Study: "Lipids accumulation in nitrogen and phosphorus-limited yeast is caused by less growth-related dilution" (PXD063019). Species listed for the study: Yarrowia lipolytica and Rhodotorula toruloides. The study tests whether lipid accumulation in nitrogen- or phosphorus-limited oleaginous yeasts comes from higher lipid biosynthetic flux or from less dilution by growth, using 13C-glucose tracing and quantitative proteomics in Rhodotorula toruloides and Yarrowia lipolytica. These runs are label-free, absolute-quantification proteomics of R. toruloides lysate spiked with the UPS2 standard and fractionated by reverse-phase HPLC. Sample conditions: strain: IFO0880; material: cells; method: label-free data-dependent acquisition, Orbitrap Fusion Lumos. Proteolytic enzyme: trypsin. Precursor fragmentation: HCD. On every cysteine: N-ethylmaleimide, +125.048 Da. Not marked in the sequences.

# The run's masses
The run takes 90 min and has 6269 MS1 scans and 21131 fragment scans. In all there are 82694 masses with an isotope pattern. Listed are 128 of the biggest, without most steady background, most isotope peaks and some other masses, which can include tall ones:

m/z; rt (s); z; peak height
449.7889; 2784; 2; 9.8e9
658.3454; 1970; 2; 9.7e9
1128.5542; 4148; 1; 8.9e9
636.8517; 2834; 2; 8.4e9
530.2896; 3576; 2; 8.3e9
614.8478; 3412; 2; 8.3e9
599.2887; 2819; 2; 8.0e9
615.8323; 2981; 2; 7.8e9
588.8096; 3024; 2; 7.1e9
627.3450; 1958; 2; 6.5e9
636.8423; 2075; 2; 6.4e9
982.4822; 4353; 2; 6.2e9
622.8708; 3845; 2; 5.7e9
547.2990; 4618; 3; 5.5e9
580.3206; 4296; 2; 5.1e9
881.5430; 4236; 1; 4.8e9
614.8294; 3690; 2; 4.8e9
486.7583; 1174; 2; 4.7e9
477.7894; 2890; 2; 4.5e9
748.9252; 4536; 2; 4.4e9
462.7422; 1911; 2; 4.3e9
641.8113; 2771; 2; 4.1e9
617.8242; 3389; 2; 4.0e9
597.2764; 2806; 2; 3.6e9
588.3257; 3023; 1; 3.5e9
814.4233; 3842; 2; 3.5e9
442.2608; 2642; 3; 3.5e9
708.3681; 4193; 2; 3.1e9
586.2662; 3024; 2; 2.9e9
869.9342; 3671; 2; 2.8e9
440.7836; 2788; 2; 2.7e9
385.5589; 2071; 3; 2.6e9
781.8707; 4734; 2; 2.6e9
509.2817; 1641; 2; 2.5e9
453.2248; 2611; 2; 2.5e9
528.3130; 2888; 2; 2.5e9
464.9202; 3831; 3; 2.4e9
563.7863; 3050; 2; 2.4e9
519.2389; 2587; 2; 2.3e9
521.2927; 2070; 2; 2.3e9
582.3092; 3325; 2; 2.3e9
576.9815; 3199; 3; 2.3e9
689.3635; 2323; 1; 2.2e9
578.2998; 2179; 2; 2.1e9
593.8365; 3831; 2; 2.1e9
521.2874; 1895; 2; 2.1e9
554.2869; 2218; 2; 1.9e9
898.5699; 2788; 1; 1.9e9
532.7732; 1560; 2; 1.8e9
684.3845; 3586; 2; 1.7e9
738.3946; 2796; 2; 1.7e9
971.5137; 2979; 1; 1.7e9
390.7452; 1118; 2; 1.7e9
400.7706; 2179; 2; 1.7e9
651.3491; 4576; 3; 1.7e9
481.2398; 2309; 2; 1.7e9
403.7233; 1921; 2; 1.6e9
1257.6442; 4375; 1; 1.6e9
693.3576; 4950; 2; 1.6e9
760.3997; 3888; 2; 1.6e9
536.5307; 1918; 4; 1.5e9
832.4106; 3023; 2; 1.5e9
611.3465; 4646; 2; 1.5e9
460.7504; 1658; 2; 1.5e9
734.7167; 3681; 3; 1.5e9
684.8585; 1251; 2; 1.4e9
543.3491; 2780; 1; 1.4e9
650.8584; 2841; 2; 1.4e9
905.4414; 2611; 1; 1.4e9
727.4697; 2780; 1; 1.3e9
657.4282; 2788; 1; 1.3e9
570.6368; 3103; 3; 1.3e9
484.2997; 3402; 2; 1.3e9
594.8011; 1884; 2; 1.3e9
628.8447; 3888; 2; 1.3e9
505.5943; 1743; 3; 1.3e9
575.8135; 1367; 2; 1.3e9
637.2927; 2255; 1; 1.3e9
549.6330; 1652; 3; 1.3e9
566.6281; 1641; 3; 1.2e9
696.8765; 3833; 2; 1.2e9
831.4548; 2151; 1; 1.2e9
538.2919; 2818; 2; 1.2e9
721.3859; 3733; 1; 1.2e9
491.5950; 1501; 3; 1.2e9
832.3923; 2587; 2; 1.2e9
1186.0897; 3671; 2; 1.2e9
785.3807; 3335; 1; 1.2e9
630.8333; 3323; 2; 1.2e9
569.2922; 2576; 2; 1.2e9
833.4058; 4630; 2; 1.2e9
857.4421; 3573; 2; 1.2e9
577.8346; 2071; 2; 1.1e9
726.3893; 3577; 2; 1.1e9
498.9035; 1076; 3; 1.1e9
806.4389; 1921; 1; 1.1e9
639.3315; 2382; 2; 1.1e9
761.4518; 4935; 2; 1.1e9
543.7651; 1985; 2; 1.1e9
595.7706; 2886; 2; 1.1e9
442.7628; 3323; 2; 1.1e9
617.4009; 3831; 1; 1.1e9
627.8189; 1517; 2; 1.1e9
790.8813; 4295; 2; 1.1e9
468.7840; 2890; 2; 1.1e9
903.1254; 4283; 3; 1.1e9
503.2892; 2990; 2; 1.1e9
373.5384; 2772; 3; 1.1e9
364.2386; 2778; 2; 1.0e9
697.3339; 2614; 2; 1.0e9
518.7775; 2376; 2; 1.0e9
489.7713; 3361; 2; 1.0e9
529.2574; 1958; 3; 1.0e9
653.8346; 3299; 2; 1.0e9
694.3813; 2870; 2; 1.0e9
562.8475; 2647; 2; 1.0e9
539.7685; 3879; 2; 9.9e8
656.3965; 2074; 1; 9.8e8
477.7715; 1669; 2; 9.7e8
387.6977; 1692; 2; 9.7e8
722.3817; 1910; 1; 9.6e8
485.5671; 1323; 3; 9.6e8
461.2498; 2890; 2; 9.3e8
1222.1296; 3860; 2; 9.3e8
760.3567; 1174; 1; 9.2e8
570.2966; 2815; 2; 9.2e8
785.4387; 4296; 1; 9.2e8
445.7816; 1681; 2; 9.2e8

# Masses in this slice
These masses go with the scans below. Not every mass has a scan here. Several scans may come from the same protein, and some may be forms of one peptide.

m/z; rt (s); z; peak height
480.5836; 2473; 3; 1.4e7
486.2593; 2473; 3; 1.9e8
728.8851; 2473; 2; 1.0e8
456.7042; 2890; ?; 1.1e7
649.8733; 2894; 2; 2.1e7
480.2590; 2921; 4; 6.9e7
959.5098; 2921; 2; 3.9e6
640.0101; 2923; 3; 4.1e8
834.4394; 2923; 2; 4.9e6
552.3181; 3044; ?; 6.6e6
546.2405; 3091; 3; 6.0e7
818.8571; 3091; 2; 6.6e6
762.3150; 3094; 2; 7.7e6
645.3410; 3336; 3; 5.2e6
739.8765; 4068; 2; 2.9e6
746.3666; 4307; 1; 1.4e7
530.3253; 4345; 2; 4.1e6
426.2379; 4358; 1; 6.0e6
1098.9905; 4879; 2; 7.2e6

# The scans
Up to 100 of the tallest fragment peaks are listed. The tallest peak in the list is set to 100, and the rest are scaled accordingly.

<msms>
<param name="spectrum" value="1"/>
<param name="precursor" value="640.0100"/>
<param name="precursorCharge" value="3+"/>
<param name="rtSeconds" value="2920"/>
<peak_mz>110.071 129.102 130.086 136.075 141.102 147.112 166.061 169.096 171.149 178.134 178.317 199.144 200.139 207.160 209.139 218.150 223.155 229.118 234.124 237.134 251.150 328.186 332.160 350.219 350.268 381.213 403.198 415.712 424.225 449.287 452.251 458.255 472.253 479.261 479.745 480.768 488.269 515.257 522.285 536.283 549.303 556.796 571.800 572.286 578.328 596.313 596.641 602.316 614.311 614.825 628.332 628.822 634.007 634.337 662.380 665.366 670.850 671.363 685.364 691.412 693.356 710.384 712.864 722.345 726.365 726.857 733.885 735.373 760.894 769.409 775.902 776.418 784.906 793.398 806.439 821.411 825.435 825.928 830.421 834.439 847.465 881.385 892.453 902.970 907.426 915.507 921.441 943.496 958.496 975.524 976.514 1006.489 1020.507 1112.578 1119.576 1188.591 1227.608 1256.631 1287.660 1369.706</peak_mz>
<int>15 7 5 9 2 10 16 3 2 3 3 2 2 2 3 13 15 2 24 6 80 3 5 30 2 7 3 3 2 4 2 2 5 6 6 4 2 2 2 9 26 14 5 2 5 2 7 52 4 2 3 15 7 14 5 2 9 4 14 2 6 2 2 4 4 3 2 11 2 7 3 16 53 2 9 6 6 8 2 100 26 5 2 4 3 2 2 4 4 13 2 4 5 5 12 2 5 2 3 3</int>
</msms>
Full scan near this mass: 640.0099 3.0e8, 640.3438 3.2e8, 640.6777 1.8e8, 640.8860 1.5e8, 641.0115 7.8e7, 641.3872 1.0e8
Interpreted peaks: {"110.071": "immonium H", "129.102": "y1-H2O", "130.086": "y1-NH3", "136.075": "immonium Y", "141.102": "int PA-CO", "147.112": "y1", "169.096": "int PA", "171.149": "int VV-CO", "199.144": "int VV", "200.139": "y2-H2O", "209.139": "int HV-CO", "218.150": "y2", "223.155": "a2", "229.118": "int VE", "237.134": "int HV", "251.150": "b2", "328.186": "int VVE", "332.160": "int PAY", "350.219": "b3", "381.213": "y3", "403.198": "int PAYA", "449.287": "b4", "452.251": "y4", "472.253": "b8^2", "488.269": "y9^2", "536.283": "b9^2", "549.303": "y5", "556.796": "y10^2", "571.800": "b10^2", "578.328": "b5", "602.316": "y16^3", "614.311": "y11^2", "628.822": "b11^2", "634.007": "p-H2O^3", "634.337": "p-NH3^3", "662.380": "y6", "670.850": "y12^2", "685.364": "b12^2", "691.412": "b6", "726.365": "y13-H2O^2", "726.857": "y13-NH3^2", "733.885": "b13^2", "735.373": "y13^2", "760.894": "b14-NH3^2", "769.409": "b14^2", "775.902": "y14-H2O^2", "784.906": "y14^2", "806.439": "b7", "825.435": "y15-H2O^2", "825.928": "y15-NH3^2", "834.439": "y15^2", "847.465": "y8", "902.970": "y16^2", "915.507": "a8", "943.496": "b8", "958.496": "y9-NH3", "975.524": "y9", "1112.578": "y10", "1227.608": "y11", "1256.631": "b11"}
Possible peptides:
- LHVVEIDHQANLPAYAK [0.99]
From: Clathrin heavy chain (FGENESH: predicted gene_5.177, A0A0K3CHW1)

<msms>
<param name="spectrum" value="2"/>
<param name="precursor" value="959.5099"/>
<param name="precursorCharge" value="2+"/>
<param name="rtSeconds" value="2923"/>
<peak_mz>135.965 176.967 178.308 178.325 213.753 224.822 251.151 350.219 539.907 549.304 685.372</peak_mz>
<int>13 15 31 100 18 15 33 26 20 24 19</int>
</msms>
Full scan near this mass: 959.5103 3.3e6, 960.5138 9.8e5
The same neutral mass as scan 1, at another charge and at about the same time. Recurring here: that scan's b2, b3, b12^2 and y5.
Interpreted peaks: {"251.151": "b2", "350.219": "b3", "549.304": "y5", "685.372": "b12^2"}
Possible peptides:
- LHVVEIDHQANLPAYAK [0.60]
From: Clathrin heavy chain (FGENESH: predicted gene_5.177, A0A0K3CHW1), if the peptide is right

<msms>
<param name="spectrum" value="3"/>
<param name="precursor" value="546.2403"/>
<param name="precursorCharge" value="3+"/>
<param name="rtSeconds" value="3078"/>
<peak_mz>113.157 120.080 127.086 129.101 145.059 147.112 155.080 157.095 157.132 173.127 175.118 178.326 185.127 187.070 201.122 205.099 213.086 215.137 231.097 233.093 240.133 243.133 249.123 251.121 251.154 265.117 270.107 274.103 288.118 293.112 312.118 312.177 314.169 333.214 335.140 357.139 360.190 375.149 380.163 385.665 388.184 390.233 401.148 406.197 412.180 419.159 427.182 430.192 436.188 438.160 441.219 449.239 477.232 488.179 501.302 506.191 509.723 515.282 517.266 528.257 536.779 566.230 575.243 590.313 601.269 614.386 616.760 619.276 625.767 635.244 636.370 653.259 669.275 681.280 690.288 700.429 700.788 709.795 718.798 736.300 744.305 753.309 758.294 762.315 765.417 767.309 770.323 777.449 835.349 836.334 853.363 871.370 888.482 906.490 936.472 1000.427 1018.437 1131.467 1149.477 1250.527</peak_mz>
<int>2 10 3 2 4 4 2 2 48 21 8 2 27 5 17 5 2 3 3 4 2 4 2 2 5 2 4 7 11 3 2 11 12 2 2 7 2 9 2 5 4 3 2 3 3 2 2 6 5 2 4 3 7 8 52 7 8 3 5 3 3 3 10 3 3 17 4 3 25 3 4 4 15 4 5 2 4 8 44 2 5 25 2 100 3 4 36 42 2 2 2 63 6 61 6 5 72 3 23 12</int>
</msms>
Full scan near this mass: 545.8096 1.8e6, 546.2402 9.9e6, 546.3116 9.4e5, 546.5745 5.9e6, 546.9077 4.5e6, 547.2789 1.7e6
Interpreted peaks: {"120.080": "immonium F", "145.059": "int SG", "173.127": "a2", "175.118": "y1", "187.070": "int GE", "201.122": "b2", "205.099": "int TM-CO", "213.086": "int ET-H2O", "231.097": "int ET", "233.093": "int TM", "240.133": "b3-H2O", "249.123": "int FT", "270.107": "int GET-H2O", "274.103": "int SGE", "288.118": "int GET", "312.177": "y2", "335.140": "y4^2", "375.149": "int SGET", "380.163": "int TMF", "385.665": "y5^2", "419.159": "int GETM", "427.182": "y6-H2O^2", "436.188": "y6^2", "441.219": "y3", "509.723": "y7^2", "575.243": "y8^2", "601.269": "b6-H2O", "616.760": "y9-H2O^2", "619.276": "b6", "625.767": "y9^2", "669.275": "y4", "681.280": "y10-H2O^2", "690.288": "y10^2", "709.795": "y11-H2O^2", "718.798": "y11^2", "762.315": "y12^2", "770.323": "y5", "853.363": "y6-H2O", "871.370": "y6", "1000.427": "y7-H2O", "1018.437": "y7", "1131.467": "y8-H2O", "1149.477": "y8", "1250.527": "y9"}
Possible peptides:
- ISGETMFTTCEHR [0.99]
From: Clathrin heavy chain (FGENESH: predicted gene_5.177, A0A0K3CHW1)
Likely also present: ALEYIPASVK (2+), giving y1 147.112, b2 185.127, b3 314.169, y3 333.214, b4 477.232, y5 501.302, b5 590.313, y6 614.386, y7 777.449, y8 906.490

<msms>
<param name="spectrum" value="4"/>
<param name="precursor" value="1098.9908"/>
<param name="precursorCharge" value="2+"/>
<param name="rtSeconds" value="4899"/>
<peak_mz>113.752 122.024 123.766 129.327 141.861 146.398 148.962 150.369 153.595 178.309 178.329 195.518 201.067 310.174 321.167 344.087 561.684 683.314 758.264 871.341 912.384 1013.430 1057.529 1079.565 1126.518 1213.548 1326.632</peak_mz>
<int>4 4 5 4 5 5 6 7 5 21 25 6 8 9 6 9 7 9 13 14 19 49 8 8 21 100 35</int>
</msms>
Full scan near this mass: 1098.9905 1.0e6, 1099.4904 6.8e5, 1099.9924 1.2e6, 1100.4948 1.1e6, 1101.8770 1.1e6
Interpreted peaks: {"310.174": "y2", "344.087": "int CD", "683.314": "y5", "758.264": "b6", "871.341": "b7", "912.384": "y7", "1013.430": "y8", "1126.518": "y9", "1213.548": "y10", "1326.632": "y11"}
Possible peptides:
- GLCDDELISITNDNQMYK [0.90]
From: Clathrin heavy chain (FGENESH: predicted gene_5.177, A0A0K3CHW1)

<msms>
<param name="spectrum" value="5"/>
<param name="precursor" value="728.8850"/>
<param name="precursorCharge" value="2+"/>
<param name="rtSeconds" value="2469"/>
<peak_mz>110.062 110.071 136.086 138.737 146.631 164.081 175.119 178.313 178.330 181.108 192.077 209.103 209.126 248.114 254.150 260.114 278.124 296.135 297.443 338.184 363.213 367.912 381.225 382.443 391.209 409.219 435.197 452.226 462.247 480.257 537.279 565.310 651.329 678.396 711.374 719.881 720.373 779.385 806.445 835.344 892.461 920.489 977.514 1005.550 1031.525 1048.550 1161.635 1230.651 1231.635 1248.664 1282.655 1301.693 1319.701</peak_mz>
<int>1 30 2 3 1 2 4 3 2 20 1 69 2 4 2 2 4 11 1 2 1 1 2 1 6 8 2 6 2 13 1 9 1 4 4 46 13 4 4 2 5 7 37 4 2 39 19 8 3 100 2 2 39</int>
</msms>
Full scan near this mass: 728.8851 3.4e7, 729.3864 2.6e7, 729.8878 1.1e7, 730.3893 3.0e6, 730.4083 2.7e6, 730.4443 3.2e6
Interpreted peaks: {"110.071": "immonium H", "175.119": "y1", "181.108": "a2", "209.103": "b2", "278.124": "b3-H2O", "296.135": "b3", "338.184": "y2", "381.225": "a4", "391.209": "b4-H2O", "409.219": "b4", "435.197": "y3-NH3", "452.226": "y3", "462.247": "b5-H2O", "480.257": "b5", "537.279": "b6", "565.310": "y4", "651.329": "b7", "678.396": "y5", "719.881": "p-H2O^2", "720.373": "p-NH3^2", "779.385": "b8", "806.445": "y6", "892.461": "b9", "920.489": "y7", "977.514": "y8", "1005.550": "b10", "1031.525": "y9-NH3", "1048.550": "y9", "1161.635": "y10", "1230.651": "y11-H2O", "1231.635": "y11-NH3", "1248.664": "y11", "1282.655": "b12", "1301.693": "y12-H2O", "1319.701": "y12"}
Possible peptides:
- HASLAGNQIINYR [0.99]
From: Clathrin heavy chain (FGENESH: predicted gene_5.177, A0A0K3CHW1)

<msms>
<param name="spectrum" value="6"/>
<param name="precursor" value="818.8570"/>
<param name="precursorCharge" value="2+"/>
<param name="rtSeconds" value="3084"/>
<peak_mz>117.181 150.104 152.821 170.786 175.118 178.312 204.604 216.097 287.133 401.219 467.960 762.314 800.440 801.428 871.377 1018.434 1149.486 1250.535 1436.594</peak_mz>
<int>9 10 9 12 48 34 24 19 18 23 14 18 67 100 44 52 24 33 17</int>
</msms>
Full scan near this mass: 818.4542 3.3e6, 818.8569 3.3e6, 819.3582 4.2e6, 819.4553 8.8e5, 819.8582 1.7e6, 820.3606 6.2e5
Same neutral mass as scan 3, in a different charge state and at about the same time. Recurring here: scan 3's y1, y6, y7, y8, y9 and y12^2.
Interpreted peaks: {"175.118": "y1", "762.314": "y12^2", "871.377": "y6", "1018.434": "y7", "1149.486": "y8", "1250.535": "y9", "1436.594": "y11"}
Possible peptides:
- ISGETMFTTCEHR [0.99]
From: Clathrin heavy chain (FGENESH: predicted gene_5.177, A0A0K3CHW1)

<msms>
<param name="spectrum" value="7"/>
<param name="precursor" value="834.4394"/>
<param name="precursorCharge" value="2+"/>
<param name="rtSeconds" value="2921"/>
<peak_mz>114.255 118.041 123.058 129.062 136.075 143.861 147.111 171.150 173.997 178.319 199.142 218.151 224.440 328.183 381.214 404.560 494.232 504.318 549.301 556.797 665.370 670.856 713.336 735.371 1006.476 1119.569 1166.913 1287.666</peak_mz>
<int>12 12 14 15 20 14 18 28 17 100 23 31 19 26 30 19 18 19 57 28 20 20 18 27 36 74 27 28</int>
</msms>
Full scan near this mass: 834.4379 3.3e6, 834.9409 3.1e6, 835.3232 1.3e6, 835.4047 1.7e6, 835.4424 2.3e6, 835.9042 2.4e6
Relative to scan 1, this peptide measures about 250.14 Da lighter. The two peak together, so the shorter may have broken off the longer in the ion source. The peaks in common include scan 1's y1, y2, y3, y5, y10^2, y12^2 and y13^2. Shifted by that mass: scan 1's b4 to 199.142 (b2 here), b5 to 328.183 (b3 here), b11 to 1006.476 (b9 here).
Interpreted peaks: {"136.075": "immonium Y", "147.111": "y1", "171.150": "a2", "199.142": "b2", "218.151": "y2", "328.183": "b3", "381.214": "y3", "494.232": "int IDHQ", "549.301": "y5", "556.797": "y10^2", "670.856": "y12^2", "735.371": "y13^2", "1006.476": "b9", "1119.569": "b10", "1287.666": "b12"}
Possible peptides:
- VVEIDHQANLPAYAK [0.99]
From: Clathrin heavy chain (FGENESH: predicted gene_5.177, A0A0K3CHW1)

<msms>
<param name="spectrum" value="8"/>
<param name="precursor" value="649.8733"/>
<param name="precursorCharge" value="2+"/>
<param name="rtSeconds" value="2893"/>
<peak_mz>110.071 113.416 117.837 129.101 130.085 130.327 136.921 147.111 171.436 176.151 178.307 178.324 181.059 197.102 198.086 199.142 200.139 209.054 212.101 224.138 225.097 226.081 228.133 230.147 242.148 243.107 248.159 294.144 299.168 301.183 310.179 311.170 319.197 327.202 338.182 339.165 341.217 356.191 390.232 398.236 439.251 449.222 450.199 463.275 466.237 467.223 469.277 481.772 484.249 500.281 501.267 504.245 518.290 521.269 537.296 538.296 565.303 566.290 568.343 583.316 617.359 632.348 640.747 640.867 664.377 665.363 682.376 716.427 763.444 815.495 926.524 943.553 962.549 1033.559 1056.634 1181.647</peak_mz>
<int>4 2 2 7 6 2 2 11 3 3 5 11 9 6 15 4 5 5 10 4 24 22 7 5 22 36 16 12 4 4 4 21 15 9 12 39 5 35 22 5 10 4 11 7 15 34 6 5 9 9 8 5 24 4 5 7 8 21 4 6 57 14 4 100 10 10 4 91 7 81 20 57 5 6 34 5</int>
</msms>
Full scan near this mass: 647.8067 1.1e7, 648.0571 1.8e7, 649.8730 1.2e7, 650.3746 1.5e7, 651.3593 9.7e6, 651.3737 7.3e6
Interpreted peaks: {"129.101": "y1-H2O", "130.085": "y1-NH3", "147.111": "y1", "199.142": "int VV", "200.139": "int NL-CO", "225.097": "b2-H2O", "226.081": "b2-NH3", "228.133": "int NL", "230.147": "y2-H2O", "242.148": "int LQ", "243.107": "b2", "248.159": "y2", "299.168": "int VQA", "301.183": "y3-H2O", "319.197": "y3", "327.202": "int QVV", "338.182": "b3-H2O", "339.165": "b3-NH3", "341.217": "int LQV", "356.191": "b3", "390.232": "y4", "398.236": "int VVQA", "463.275": "y9-H2O^2", "466.237": "b4-H2O", "467.223": "b4-NH3", "484.249": "b4", "500.281": "y5-H2O", "501.267": "y5-NH3", "518.290": "y5", "565.303": "b5-H2O", "566.290": "b5-NH3", "583.316": "b5", "617.359": "y6", "640.867": "p-H2O^2", "664.377": "b6-H2O", "665.363": "b6-NH3", "716.427": "y7", "763.444": "b7-H2O", "815.495": "y8", "926.524": "y9-NH3", "943.553": "y9", "1056.634": "y10"}
Possible peptides:
- QNLQVVVQAATK [0.99]
From: Clathrin heavy chain (FGENESH: predicted gene_5.177, A0A0K3CHW1)

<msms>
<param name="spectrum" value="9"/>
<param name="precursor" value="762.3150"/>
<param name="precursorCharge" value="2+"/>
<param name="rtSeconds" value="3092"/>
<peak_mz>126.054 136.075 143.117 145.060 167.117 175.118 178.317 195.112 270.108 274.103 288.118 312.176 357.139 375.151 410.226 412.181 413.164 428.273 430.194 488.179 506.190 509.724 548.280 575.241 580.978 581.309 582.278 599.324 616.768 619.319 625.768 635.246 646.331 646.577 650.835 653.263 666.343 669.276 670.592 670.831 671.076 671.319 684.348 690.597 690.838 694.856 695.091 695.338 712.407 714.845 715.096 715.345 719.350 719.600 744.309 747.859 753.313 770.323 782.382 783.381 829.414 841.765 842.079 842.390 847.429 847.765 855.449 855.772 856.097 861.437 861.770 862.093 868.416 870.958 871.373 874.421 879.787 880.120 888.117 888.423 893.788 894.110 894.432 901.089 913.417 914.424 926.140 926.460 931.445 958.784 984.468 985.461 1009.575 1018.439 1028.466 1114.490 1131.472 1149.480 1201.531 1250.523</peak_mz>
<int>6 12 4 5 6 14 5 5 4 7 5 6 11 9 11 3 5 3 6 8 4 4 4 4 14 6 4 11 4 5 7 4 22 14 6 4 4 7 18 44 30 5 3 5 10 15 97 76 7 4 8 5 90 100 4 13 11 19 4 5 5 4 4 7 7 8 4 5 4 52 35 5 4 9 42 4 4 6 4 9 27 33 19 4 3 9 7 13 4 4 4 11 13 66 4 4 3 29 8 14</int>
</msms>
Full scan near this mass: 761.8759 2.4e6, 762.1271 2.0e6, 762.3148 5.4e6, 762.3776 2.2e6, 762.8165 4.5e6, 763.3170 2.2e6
Compared with scan 3, the neutral mass is about 113.08 Da lighter. Recurring here: scan 3's y5, y6, y7, y7^2, y8, y8^2, y9 and y9^2. Shifted by that mass: scan 3's b6 to 506.190 (b5 here).
Interpreted peaks: {"145.060": "b2", "175.118": "y1", "270.108": "int GET-H2O", "274.103": "b3", "288.118": "int GET", "312.176": "y2", "357.139": "b4-H2O", "375.151": "b4", "488.179": "b5-H2O", "506.190": "b5", "509.724": "y7^2", "575.241": "y8^2", "616.768": "y9-H2O^2", "625.768": "y9^2", "635.246": "b6-H2O", "653.263": "b6", "669.276": "y4", "753.313": "p-H2O^2", "770.323": "y5", "871.373": "y6", "1018.439": "y7", "1131.472": "y8-H2O", "1149.480": "y8", "1250.523": "y9"}
Possible peptides:
- SGETMFTTCEHR [0.99]
From: Clathrin heavy chain (FGENESH: predicted gene_5.177, A0A0K3CHW1)

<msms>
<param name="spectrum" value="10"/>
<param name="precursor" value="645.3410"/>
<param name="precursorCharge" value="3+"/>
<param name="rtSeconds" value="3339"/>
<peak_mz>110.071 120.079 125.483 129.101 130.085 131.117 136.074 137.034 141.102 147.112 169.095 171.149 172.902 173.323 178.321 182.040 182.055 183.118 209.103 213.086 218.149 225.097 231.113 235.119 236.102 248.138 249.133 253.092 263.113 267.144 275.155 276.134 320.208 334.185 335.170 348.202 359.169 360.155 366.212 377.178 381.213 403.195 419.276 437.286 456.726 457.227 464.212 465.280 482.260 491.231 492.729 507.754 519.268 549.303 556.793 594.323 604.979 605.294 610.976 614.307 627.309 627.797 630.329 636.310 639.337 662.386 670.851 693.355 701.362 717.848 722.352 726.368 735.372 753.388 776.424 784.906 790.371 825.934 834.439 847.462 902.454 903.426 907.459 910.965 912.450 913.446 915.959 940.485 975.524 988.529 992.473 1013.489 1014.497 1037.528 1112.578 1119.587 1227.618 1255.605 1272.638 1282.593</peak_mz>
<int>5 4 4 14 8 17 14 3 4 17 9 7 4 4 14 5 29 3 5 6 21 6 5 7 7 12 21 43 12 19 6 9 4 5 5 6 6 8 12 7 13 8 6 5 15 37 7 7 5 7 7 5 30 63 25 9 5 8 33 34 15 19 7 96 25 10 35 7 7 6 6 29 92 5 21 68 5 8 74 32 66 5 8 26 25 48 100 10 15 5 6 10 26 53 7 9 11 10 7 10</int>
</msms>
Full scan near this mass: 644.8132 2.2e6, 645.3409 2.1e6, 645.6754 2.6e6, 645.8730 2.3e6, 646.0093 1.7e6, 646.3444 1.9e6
Relative to scan 1, the neutral mass is about 15.99 Da heavier. The peaks in common include that scan's y10, y10^2, y11, y11^2, y12^2, y13^2, y14^2 and y15^2. Moved by the same mass: scan 1's b2 to 267.144, b3 to 366.212, b4 to 465.280, b5 to 594.323, b11 to 1272.638.
Interpreted peaks: {"110.071": "immonium H", "129.101": "y1-H2O", "130.085": "y1-NH3", "136.074": "immonium Y", "141.102": "int PA-CO", "147.112": "y1", "169.095": "int PA", "218.149": "y2", "225.097": "int DH-CO", "249.133": "b2-H2O", "253.092": "int DH", "267.144": "b2", "275.155": "y5^2", "348.202": "b3-H2O", "366.212": "b3", "381.213": "y3", "403.195": "int PAYA", "437.286": "a4", "457.227": "int VEID", "465.280": "b4", "549.303": "y5", "556.793": "y10^2", "594.323": "b5", "614.307": "y11^2", "639.337": "p-H2O^3", "662.386": "y6", "670.851": "y12^2", "693.355": "b12^2", "726.368": "y13-H2O^2", "735.372": "y13^2", "776.424": "y7", "784.906": "y14^2", "825.934": "y15-NH3^2", "834.439": "y15^2", "847.462": "y8", "902.454": "y16-NH3^2", "910.965": "y16^2", "975.524": "y9", "1112.578": "y10", "1227.618": "y11", "1255.605": "b11-NH3", "1272.638": "b11"}
Possible peptides:
- LH[Oxidation]VVEIDHQANLPAYAK [0.90]
From: Clathrin heavy chain (FGENESH: predicted gene_5.177, A0A0K3CHW1)

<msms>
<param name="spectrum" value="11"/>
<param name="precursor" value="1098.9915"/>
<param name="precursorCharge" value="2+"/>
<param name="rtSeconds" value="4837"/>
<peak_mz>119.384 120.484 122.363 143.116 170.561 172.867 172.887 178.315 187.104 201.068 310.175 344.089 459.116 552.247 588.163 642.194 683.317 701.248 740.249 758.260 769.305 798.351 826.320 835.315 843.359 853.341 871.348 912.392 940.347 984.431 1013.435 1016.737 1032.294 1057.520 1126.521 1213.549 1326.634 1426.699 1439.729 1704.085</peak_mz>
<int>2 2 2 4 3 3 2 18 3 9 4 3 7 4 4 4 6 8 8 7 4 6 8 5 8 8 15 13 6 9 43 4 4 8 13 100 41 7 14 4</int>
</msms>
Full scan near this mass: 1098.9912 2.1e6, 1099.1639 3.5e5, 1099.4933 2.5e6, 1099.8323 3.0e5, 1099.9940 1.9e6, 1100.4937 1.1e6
Same precursor as scan 4. Recurring here: scan 4's b7, y2, y5, y7, y8, y9, y10 and y11.
Interpreted peaks: {"143.116": "a2", "310.175": "y2", "344.089": "int CD", "459.116": "int CDD", "552.247": "y4-NH3", "588.163": "int CDDE", "683.317": "y5", "740.249": "b6-H2O", "758.260": "b6", "798.351": "y6", "843.359": "a7", "853.341": "b7-H2O", "871.348": "b7", "912.392": "y7", "984.431": "b8", "1013.435": "y8", "1126.521": "y9", "1213.549": "y10", "1326.634": "y11", "1439.729": "y12"}
Possible peptides:
- GLCDDELISITNDNQMYK [0.99]
From: Clathrin heavy chain (FGENESH: predicted gene_5.177, A0A0K3CHW1)

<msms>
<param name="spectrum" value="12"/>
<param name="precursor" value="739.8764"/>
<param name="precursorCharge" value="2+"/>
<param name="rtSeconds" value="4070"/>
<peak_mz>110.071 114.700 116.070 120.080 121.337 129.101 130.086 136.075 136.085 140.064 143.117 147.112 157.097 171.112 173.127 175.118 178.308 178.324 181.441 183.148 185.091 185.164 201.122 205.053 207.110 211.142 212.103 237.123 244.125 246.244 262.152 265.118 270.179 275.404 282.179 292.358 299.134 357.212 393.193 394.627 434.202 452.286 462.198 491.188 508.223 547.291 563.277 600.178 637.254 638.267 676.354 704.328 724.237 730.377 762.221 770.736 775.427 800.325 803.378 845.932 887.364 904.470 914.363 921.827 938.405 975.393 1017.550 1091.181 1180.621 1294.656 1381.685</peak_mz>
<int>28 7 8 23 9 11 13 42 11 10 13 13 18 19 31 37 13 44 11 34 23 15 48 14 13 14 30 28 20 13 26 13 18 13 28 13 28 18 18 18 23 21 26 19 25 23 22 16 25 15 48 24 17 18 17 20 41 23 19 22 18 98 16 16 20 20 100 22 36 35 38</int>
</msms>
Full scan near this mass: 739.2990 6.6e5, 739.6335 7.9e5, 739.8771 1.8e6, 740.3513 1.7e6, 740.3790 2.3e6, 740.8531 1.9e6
Interpreted peaks: {"136.075": "immonium Y", "157.097": "a2", "175.118": "y1", "185.091": "b2", "262.152": "y2", "299.134": "b3", "434.202": "a4", "462.198": "b4", "563.277": "y5", "676.354": "y6", "704.328": "b6", "775.427": "y7", "803.378": "b7", "904.470": "y8", "1017.550": "y9", "1180.621": "y10", "1294.656": "y11", "1381.685": "y12"}
Possible peptides:
- PSNYLEVIETASR [0.99]
From: Clathrin heavy chain (FGENESH: predicted gene_5.177, A0A0K3CHW1)

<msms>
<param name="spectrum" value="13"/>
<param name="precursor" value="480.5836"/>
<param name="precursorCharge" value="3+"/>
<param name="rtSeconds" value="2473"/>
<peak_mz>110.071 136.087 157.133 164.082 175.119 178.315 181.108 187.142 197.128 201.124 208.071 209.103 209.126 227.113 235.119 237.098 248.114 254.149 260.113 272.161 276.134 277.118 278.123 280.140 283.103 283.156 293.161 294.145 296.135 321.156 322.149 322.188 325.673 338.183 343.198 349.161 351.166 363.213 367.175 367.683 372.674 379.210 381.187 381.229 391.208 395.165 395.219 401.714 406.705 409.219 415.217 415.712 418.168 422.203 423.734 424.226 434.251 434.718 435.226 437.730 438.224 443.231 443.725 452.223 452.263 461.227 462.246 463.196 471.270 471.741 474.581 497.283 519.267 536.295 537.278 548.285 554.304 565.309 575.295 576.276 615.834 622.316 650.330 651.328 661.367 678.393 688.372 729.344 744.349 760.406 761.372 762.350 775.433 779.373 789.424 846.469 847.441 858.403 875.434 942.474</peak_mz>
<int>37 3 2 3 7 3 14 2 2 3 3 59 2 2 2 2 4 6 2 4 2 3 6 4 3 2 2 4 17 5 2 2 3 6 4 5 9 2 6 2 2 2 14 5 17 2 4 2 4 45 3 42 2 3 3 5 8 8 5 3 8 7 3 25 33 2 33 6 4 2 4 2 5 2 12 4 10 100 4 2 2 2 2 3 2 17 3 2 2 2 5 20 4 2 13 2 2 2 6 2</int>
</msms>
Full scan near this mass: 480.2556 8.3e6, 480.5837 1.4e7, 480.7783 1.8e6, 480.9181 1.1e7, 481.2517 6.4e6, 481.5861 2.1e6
Relative to scan 5, this peptide measures about 17.03 Da lighter. Recurring here: that scan's b4, b6, b7, y1, y2, y3, y4 and y5. Moved by the same mass: that scan's b8 to 762.350, b9 to 875.434, y6 to 789.424.
Interpreted peaks: {"110.071": "immonium H", "175.119": "y1", "181.108": "a2", "201.124": "int SL", "209.103": "b2", "254.149": "int ASL-H2O", "272.161": "int ASL", "278.123": "b3-H2O", "283.103": "int GNQ[Ammonia-loss]", "283.156": "y4^2", "296.135": "b3", "321.156": "y2-NH3", "338.183": "y2", "343.198": "int ASLA", "372.674": "b8-H2O^2", "391.208": "b4-H2O", "395.219": "y6^2", "409.219": "b4", "438.224": "b9^2", "443.725": "y7-NH3^2", "452.223": "y3", "462.246": "b5-H2O", "474.581": "p-H2O^3", "519.267": "b6-H2O", "537.278": "b6", "548.285": "y4-NH3", "565.309": "y4", "651.328": "b7", "661.367": "y5-NH3", "678.393": "y5", "744.349": "b8-H2O", "762.350": "b8", "789.424": "y6", "847.441": "a9", "858.403": "b9-NH3", "875.434": "b9"}
Possible peptides:
- HASLAGNQ[Ammonia-loss]IINYR [0.65]
- HASLAGN[Ammonia-loss]QIINYR [0.10]
From: Clathrin heavy chain (FGENESH: predicted gene_5.177, A0A0K3CHW1), if the peptide is right

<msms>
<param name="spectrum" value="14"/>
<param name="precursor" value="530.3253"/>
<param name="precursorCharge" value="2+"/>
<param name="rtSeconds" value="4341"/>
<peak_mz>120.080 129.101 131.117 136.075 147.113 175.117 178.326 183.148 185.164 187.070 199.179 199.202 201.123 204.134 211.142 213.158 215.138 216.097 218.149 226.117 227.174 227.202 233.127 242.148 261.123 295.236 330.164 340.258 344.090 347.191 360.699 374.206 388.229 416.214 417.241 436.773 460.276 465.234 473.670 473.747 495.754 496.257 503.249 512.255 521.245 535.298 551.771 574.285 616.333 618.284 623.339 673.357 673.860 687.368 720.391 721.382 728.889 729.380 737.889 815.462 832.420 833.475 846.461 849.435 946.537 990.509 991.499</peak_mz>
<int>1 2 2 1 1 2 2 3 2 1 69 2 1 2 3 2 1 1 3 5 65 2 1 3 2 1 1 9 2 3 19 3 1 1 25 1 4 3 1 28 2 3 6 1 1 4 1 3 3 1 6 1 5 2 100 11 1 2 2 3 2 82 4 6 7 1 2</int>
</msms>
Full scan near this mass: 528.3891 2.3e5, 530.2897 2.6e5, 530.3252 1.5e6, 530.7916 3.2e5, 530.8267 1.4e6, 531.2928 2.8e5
Interpreted peaks: {"129.101": "y1-H2O", "136.075": "immonium Y", "147.113": "y1", "183.148": "int LP-CO", "199.179": "a2", "201.123": "y2-NH3", "211.142": "int LP", "218.149": "y2", "227.174": "b2", "233.127": "int PY-CO", "261.123": "int PY", "330.164": "y3-NH3", "340.258": "b3", "347.191": "y3", "360.699": "y6^2", "374.206": "int LPY", "417.241": "y7^2", "460.276": "y4", "503.249": "int PYLE", "574.285": "int PYLEA", "623.339": "y5", "720.391": "y6", "815.462": "y7-H2O", "833.475": "y7"}
Possible peptides:
- LILPYLEAK [0.99]
From: Clathrin heavy chain (FGENESH: predicted gene_5.177, A0A0K3CHW1)

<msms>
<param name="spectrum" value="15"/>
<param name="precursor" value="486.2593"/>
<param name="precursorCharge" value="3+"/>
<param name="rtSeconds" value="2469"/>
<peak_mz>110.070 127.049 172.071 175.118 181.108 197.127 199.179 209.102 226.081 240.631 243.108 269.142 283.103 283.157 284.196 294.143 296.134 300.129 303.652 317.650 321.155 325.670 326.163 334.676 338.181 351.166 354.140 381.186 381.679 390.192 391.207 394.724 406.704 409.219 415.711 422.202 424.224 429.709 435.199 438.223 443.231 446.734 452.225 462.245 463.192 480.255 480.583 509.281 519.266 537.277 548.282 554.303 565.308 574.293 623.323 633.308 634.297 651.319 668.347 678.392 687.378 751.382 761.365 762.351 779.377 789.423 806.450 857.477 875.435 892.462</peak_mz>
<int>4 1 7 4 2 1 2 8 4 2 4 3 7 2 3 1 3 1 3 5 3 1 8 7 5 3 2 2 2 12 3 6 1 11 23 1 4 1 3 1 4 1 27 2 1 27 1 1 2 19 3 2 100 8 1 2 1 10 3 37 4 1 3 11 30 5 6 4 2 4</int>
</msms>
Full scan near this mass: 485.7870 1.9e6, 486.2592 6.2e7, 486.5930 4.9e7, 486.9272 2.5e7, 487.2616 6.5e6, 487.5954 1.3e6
The same neutral mass as scan 5, at another charge and at about the same time. Recurring here: scan 5's b8, b9, y1, y2, y3, y4, y5 and y6.
Interpreted peaks: {"110.070": "immonium H", "172.071": "int GN", "175.118": "y1", "181.108": "a2", "209.102": "b2", "240.631": "b5^2", "243.108": "int NQ", "269.142": "b6^2", "283.157": "y4^2", "296.134": "b3", "300.129": "int GNQ", "317.650": "b7-NH3^2", "321.155": "y2-NH3", "326.163": "b7^2", "338.181": "y2", "381.186": "b8-H2O^2", "381.679": "b8-NH3^2", "390.192": "b8^2", "391.207": "b4-H2O", "409.219": "b4", "435.199": "y3-NH3", "438.223": "b9-NH3^2", "446.734": "b9^2", "452.225": "y3", "462.245": "b5-H2O", "480.255": "b5", "480.583": "p-NH3^3", "509.281": "a6", "519.266": "b6-H2O", "537.277": "b6", "548.282": "y4-NH3", "565.308": "y4", "623.323": "a7", "633.308": "b7-H2O", "634.297": "b7-NH3", "651.319": "b7", "678.392": "y5", "751.382": "a8", "761.365": "b8-H2O", "762.351": "b8-NH3", "779.377": "b8", "789.423": "y6-NH3", "806.450": "y6", "875.435": "b9-NH3", "892.462": "b9"}
Possible peptides:
- HASLAGNQIINYR [0.99]
From: Clathrin heavy chain (FGENESH: predicted gene_5.177, A0A0K3CHW1)

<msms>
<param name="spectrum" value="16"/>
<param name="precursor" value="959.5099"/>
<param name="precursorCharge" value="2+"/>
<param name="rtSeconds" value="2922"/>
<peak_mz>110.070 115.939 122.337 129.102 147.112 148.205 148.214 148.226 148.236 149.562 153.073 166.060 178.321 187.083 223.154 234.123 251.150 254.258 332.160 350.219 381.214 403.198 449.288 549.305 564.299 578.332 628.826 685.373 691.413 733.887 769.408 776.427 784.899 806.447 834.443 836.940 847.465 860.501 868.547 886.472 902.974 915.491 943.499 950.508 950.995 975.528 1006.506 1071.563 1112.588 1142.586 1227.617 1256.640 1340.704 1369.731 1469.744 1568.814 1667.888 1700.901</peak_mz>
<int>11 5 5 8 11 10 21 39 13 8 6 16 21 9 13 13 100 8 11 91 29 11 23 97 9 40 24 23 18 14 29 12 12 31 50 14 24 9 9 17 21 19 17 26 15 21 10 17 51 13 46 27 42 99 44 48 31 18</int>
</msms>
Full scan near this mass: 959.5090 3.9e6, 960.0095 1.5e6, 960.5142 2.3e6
Same neutral mass as scan 1, in a different charge state and at about the same time. Recurring here: scan 1's y5, y8, y9, y10, y11, y14^2, y15^2 and y16^2.
Interpreted peaks: {"110.070": "immonium H", "129.102": "y1-H2O", "147.112": "y1", "223.154": "a2", "251.150": "b2", "332.160": "int PAY", "350.219": "b3", "381.214": "y3", "403.198": "int PAYA", "449.288": "b4", "549.305": "y5", "578.332": "b5", "628.826": "b11^2", "685.373": "b12^2", "691.413": "b6", "733.887": "b13^2", "769.408": "b14^2", "776.427": "y7", "784.899": "y14^2", "806.447": "b7", "834.443": "y15^2", "847.465": "y8", "886.472": "b16^2", "902.974": "y16^2", "943.499": "b8", "950.508": "p-H2O^2", "950.995": "p-NH3^2", "975.528": "y9", "1071.563": "b9", "1112.588": "y10", "1142.586": "b10", "1227.617": "y11", "1256.640": "b11", "1340.704": "y12", "1369.731": "b12", "1469.744": "y13", "1568.814": "y14", "1667.888": "y15", "1700.901": "b15"}
Possible peptides:
- LHVVEIDHQANLPAYAK [0.99]
From: Clathrin heavy chain (FGENESH: predicted gene_5.177, A0A0K3CHW1)

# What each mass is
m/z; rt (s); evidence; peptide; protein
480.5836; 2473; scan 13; HASLAGNQ[Ammonia-loss]IINYR (uncertain); Clathrin heavy chain (A0A0K3CHW1), if the peptide is right
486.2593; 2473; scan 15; HASLAGNQIINYR; Clathrin heavy chain (A0A0K3CHW1)
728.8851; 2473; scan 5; HASLAGNQIINYR; Clathrin heavy chain (A0A0K3CHW1)
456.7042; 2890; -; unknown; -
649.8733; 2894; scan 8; QNLQVVVQAATK; Clathrin heavy chain (A0A0K3CHW1)
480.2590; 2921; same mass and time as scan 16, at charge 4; LHVVEIDHQANLPAYAK; Clathrin heavy chain (A0A0K3CHW1)
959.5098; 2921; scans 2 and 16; LHVVEIDHQANLPAYAK; Clathrin heavy chain (A0A0K3CHW1)
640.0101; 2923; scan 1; LHVVEIDHQANLPAYAK; Clathrin heavy chain (A0A0K3CHW1)
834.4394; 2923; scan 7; VVEIDHQANLPAYAK; Clathrin heavy chain (A0A0K3CHW1)
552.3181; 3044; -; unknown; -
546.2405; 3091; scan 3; ISGETMFTTCEHR; Clathrin heavy chain (A0A0K3CHW1)
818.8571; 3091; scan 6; ISGETMFTTCEHR; Clathrin heavy chain (A0A0K3CHW1)
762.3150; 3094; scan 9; SGETMFTTCEHR; Clathrin heavy chain (A0A0K3CHW1)
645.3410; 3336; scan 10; LH[Oxidation]VVEIDHQANLPAYAK; Clathrin heavy chain (A0A0K3CHW1)
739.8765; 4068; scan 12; PSNYLEVIETASR; Clathrin heavy chain (A0A0K3CHW1)
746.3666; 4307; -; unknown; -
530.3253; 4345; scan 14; LILPYLEAK; Clathrin heavy chain (A0A0K3CHW1)
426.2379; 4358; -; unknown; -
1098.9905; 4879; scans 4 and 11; GLCDDELISITNDNQMYK; Clathrin heavy chain (A0A0K3CHW1)

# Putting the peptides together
- Scans 1, 3, 4, 5, 6, 7, 8, 9, 10, 11, 12, 14, 15 and 16: 9 peptides of Clathrin heavy chain (FGENESH: predicted gene_5.177, A0A0K3CHW1). These scans cover residues 153-165, 241-257, 310-322, 690-701, 870-878, 937-954 and 1147-1159 of its 1662 residues. Scans 2 and 13 may belong here too.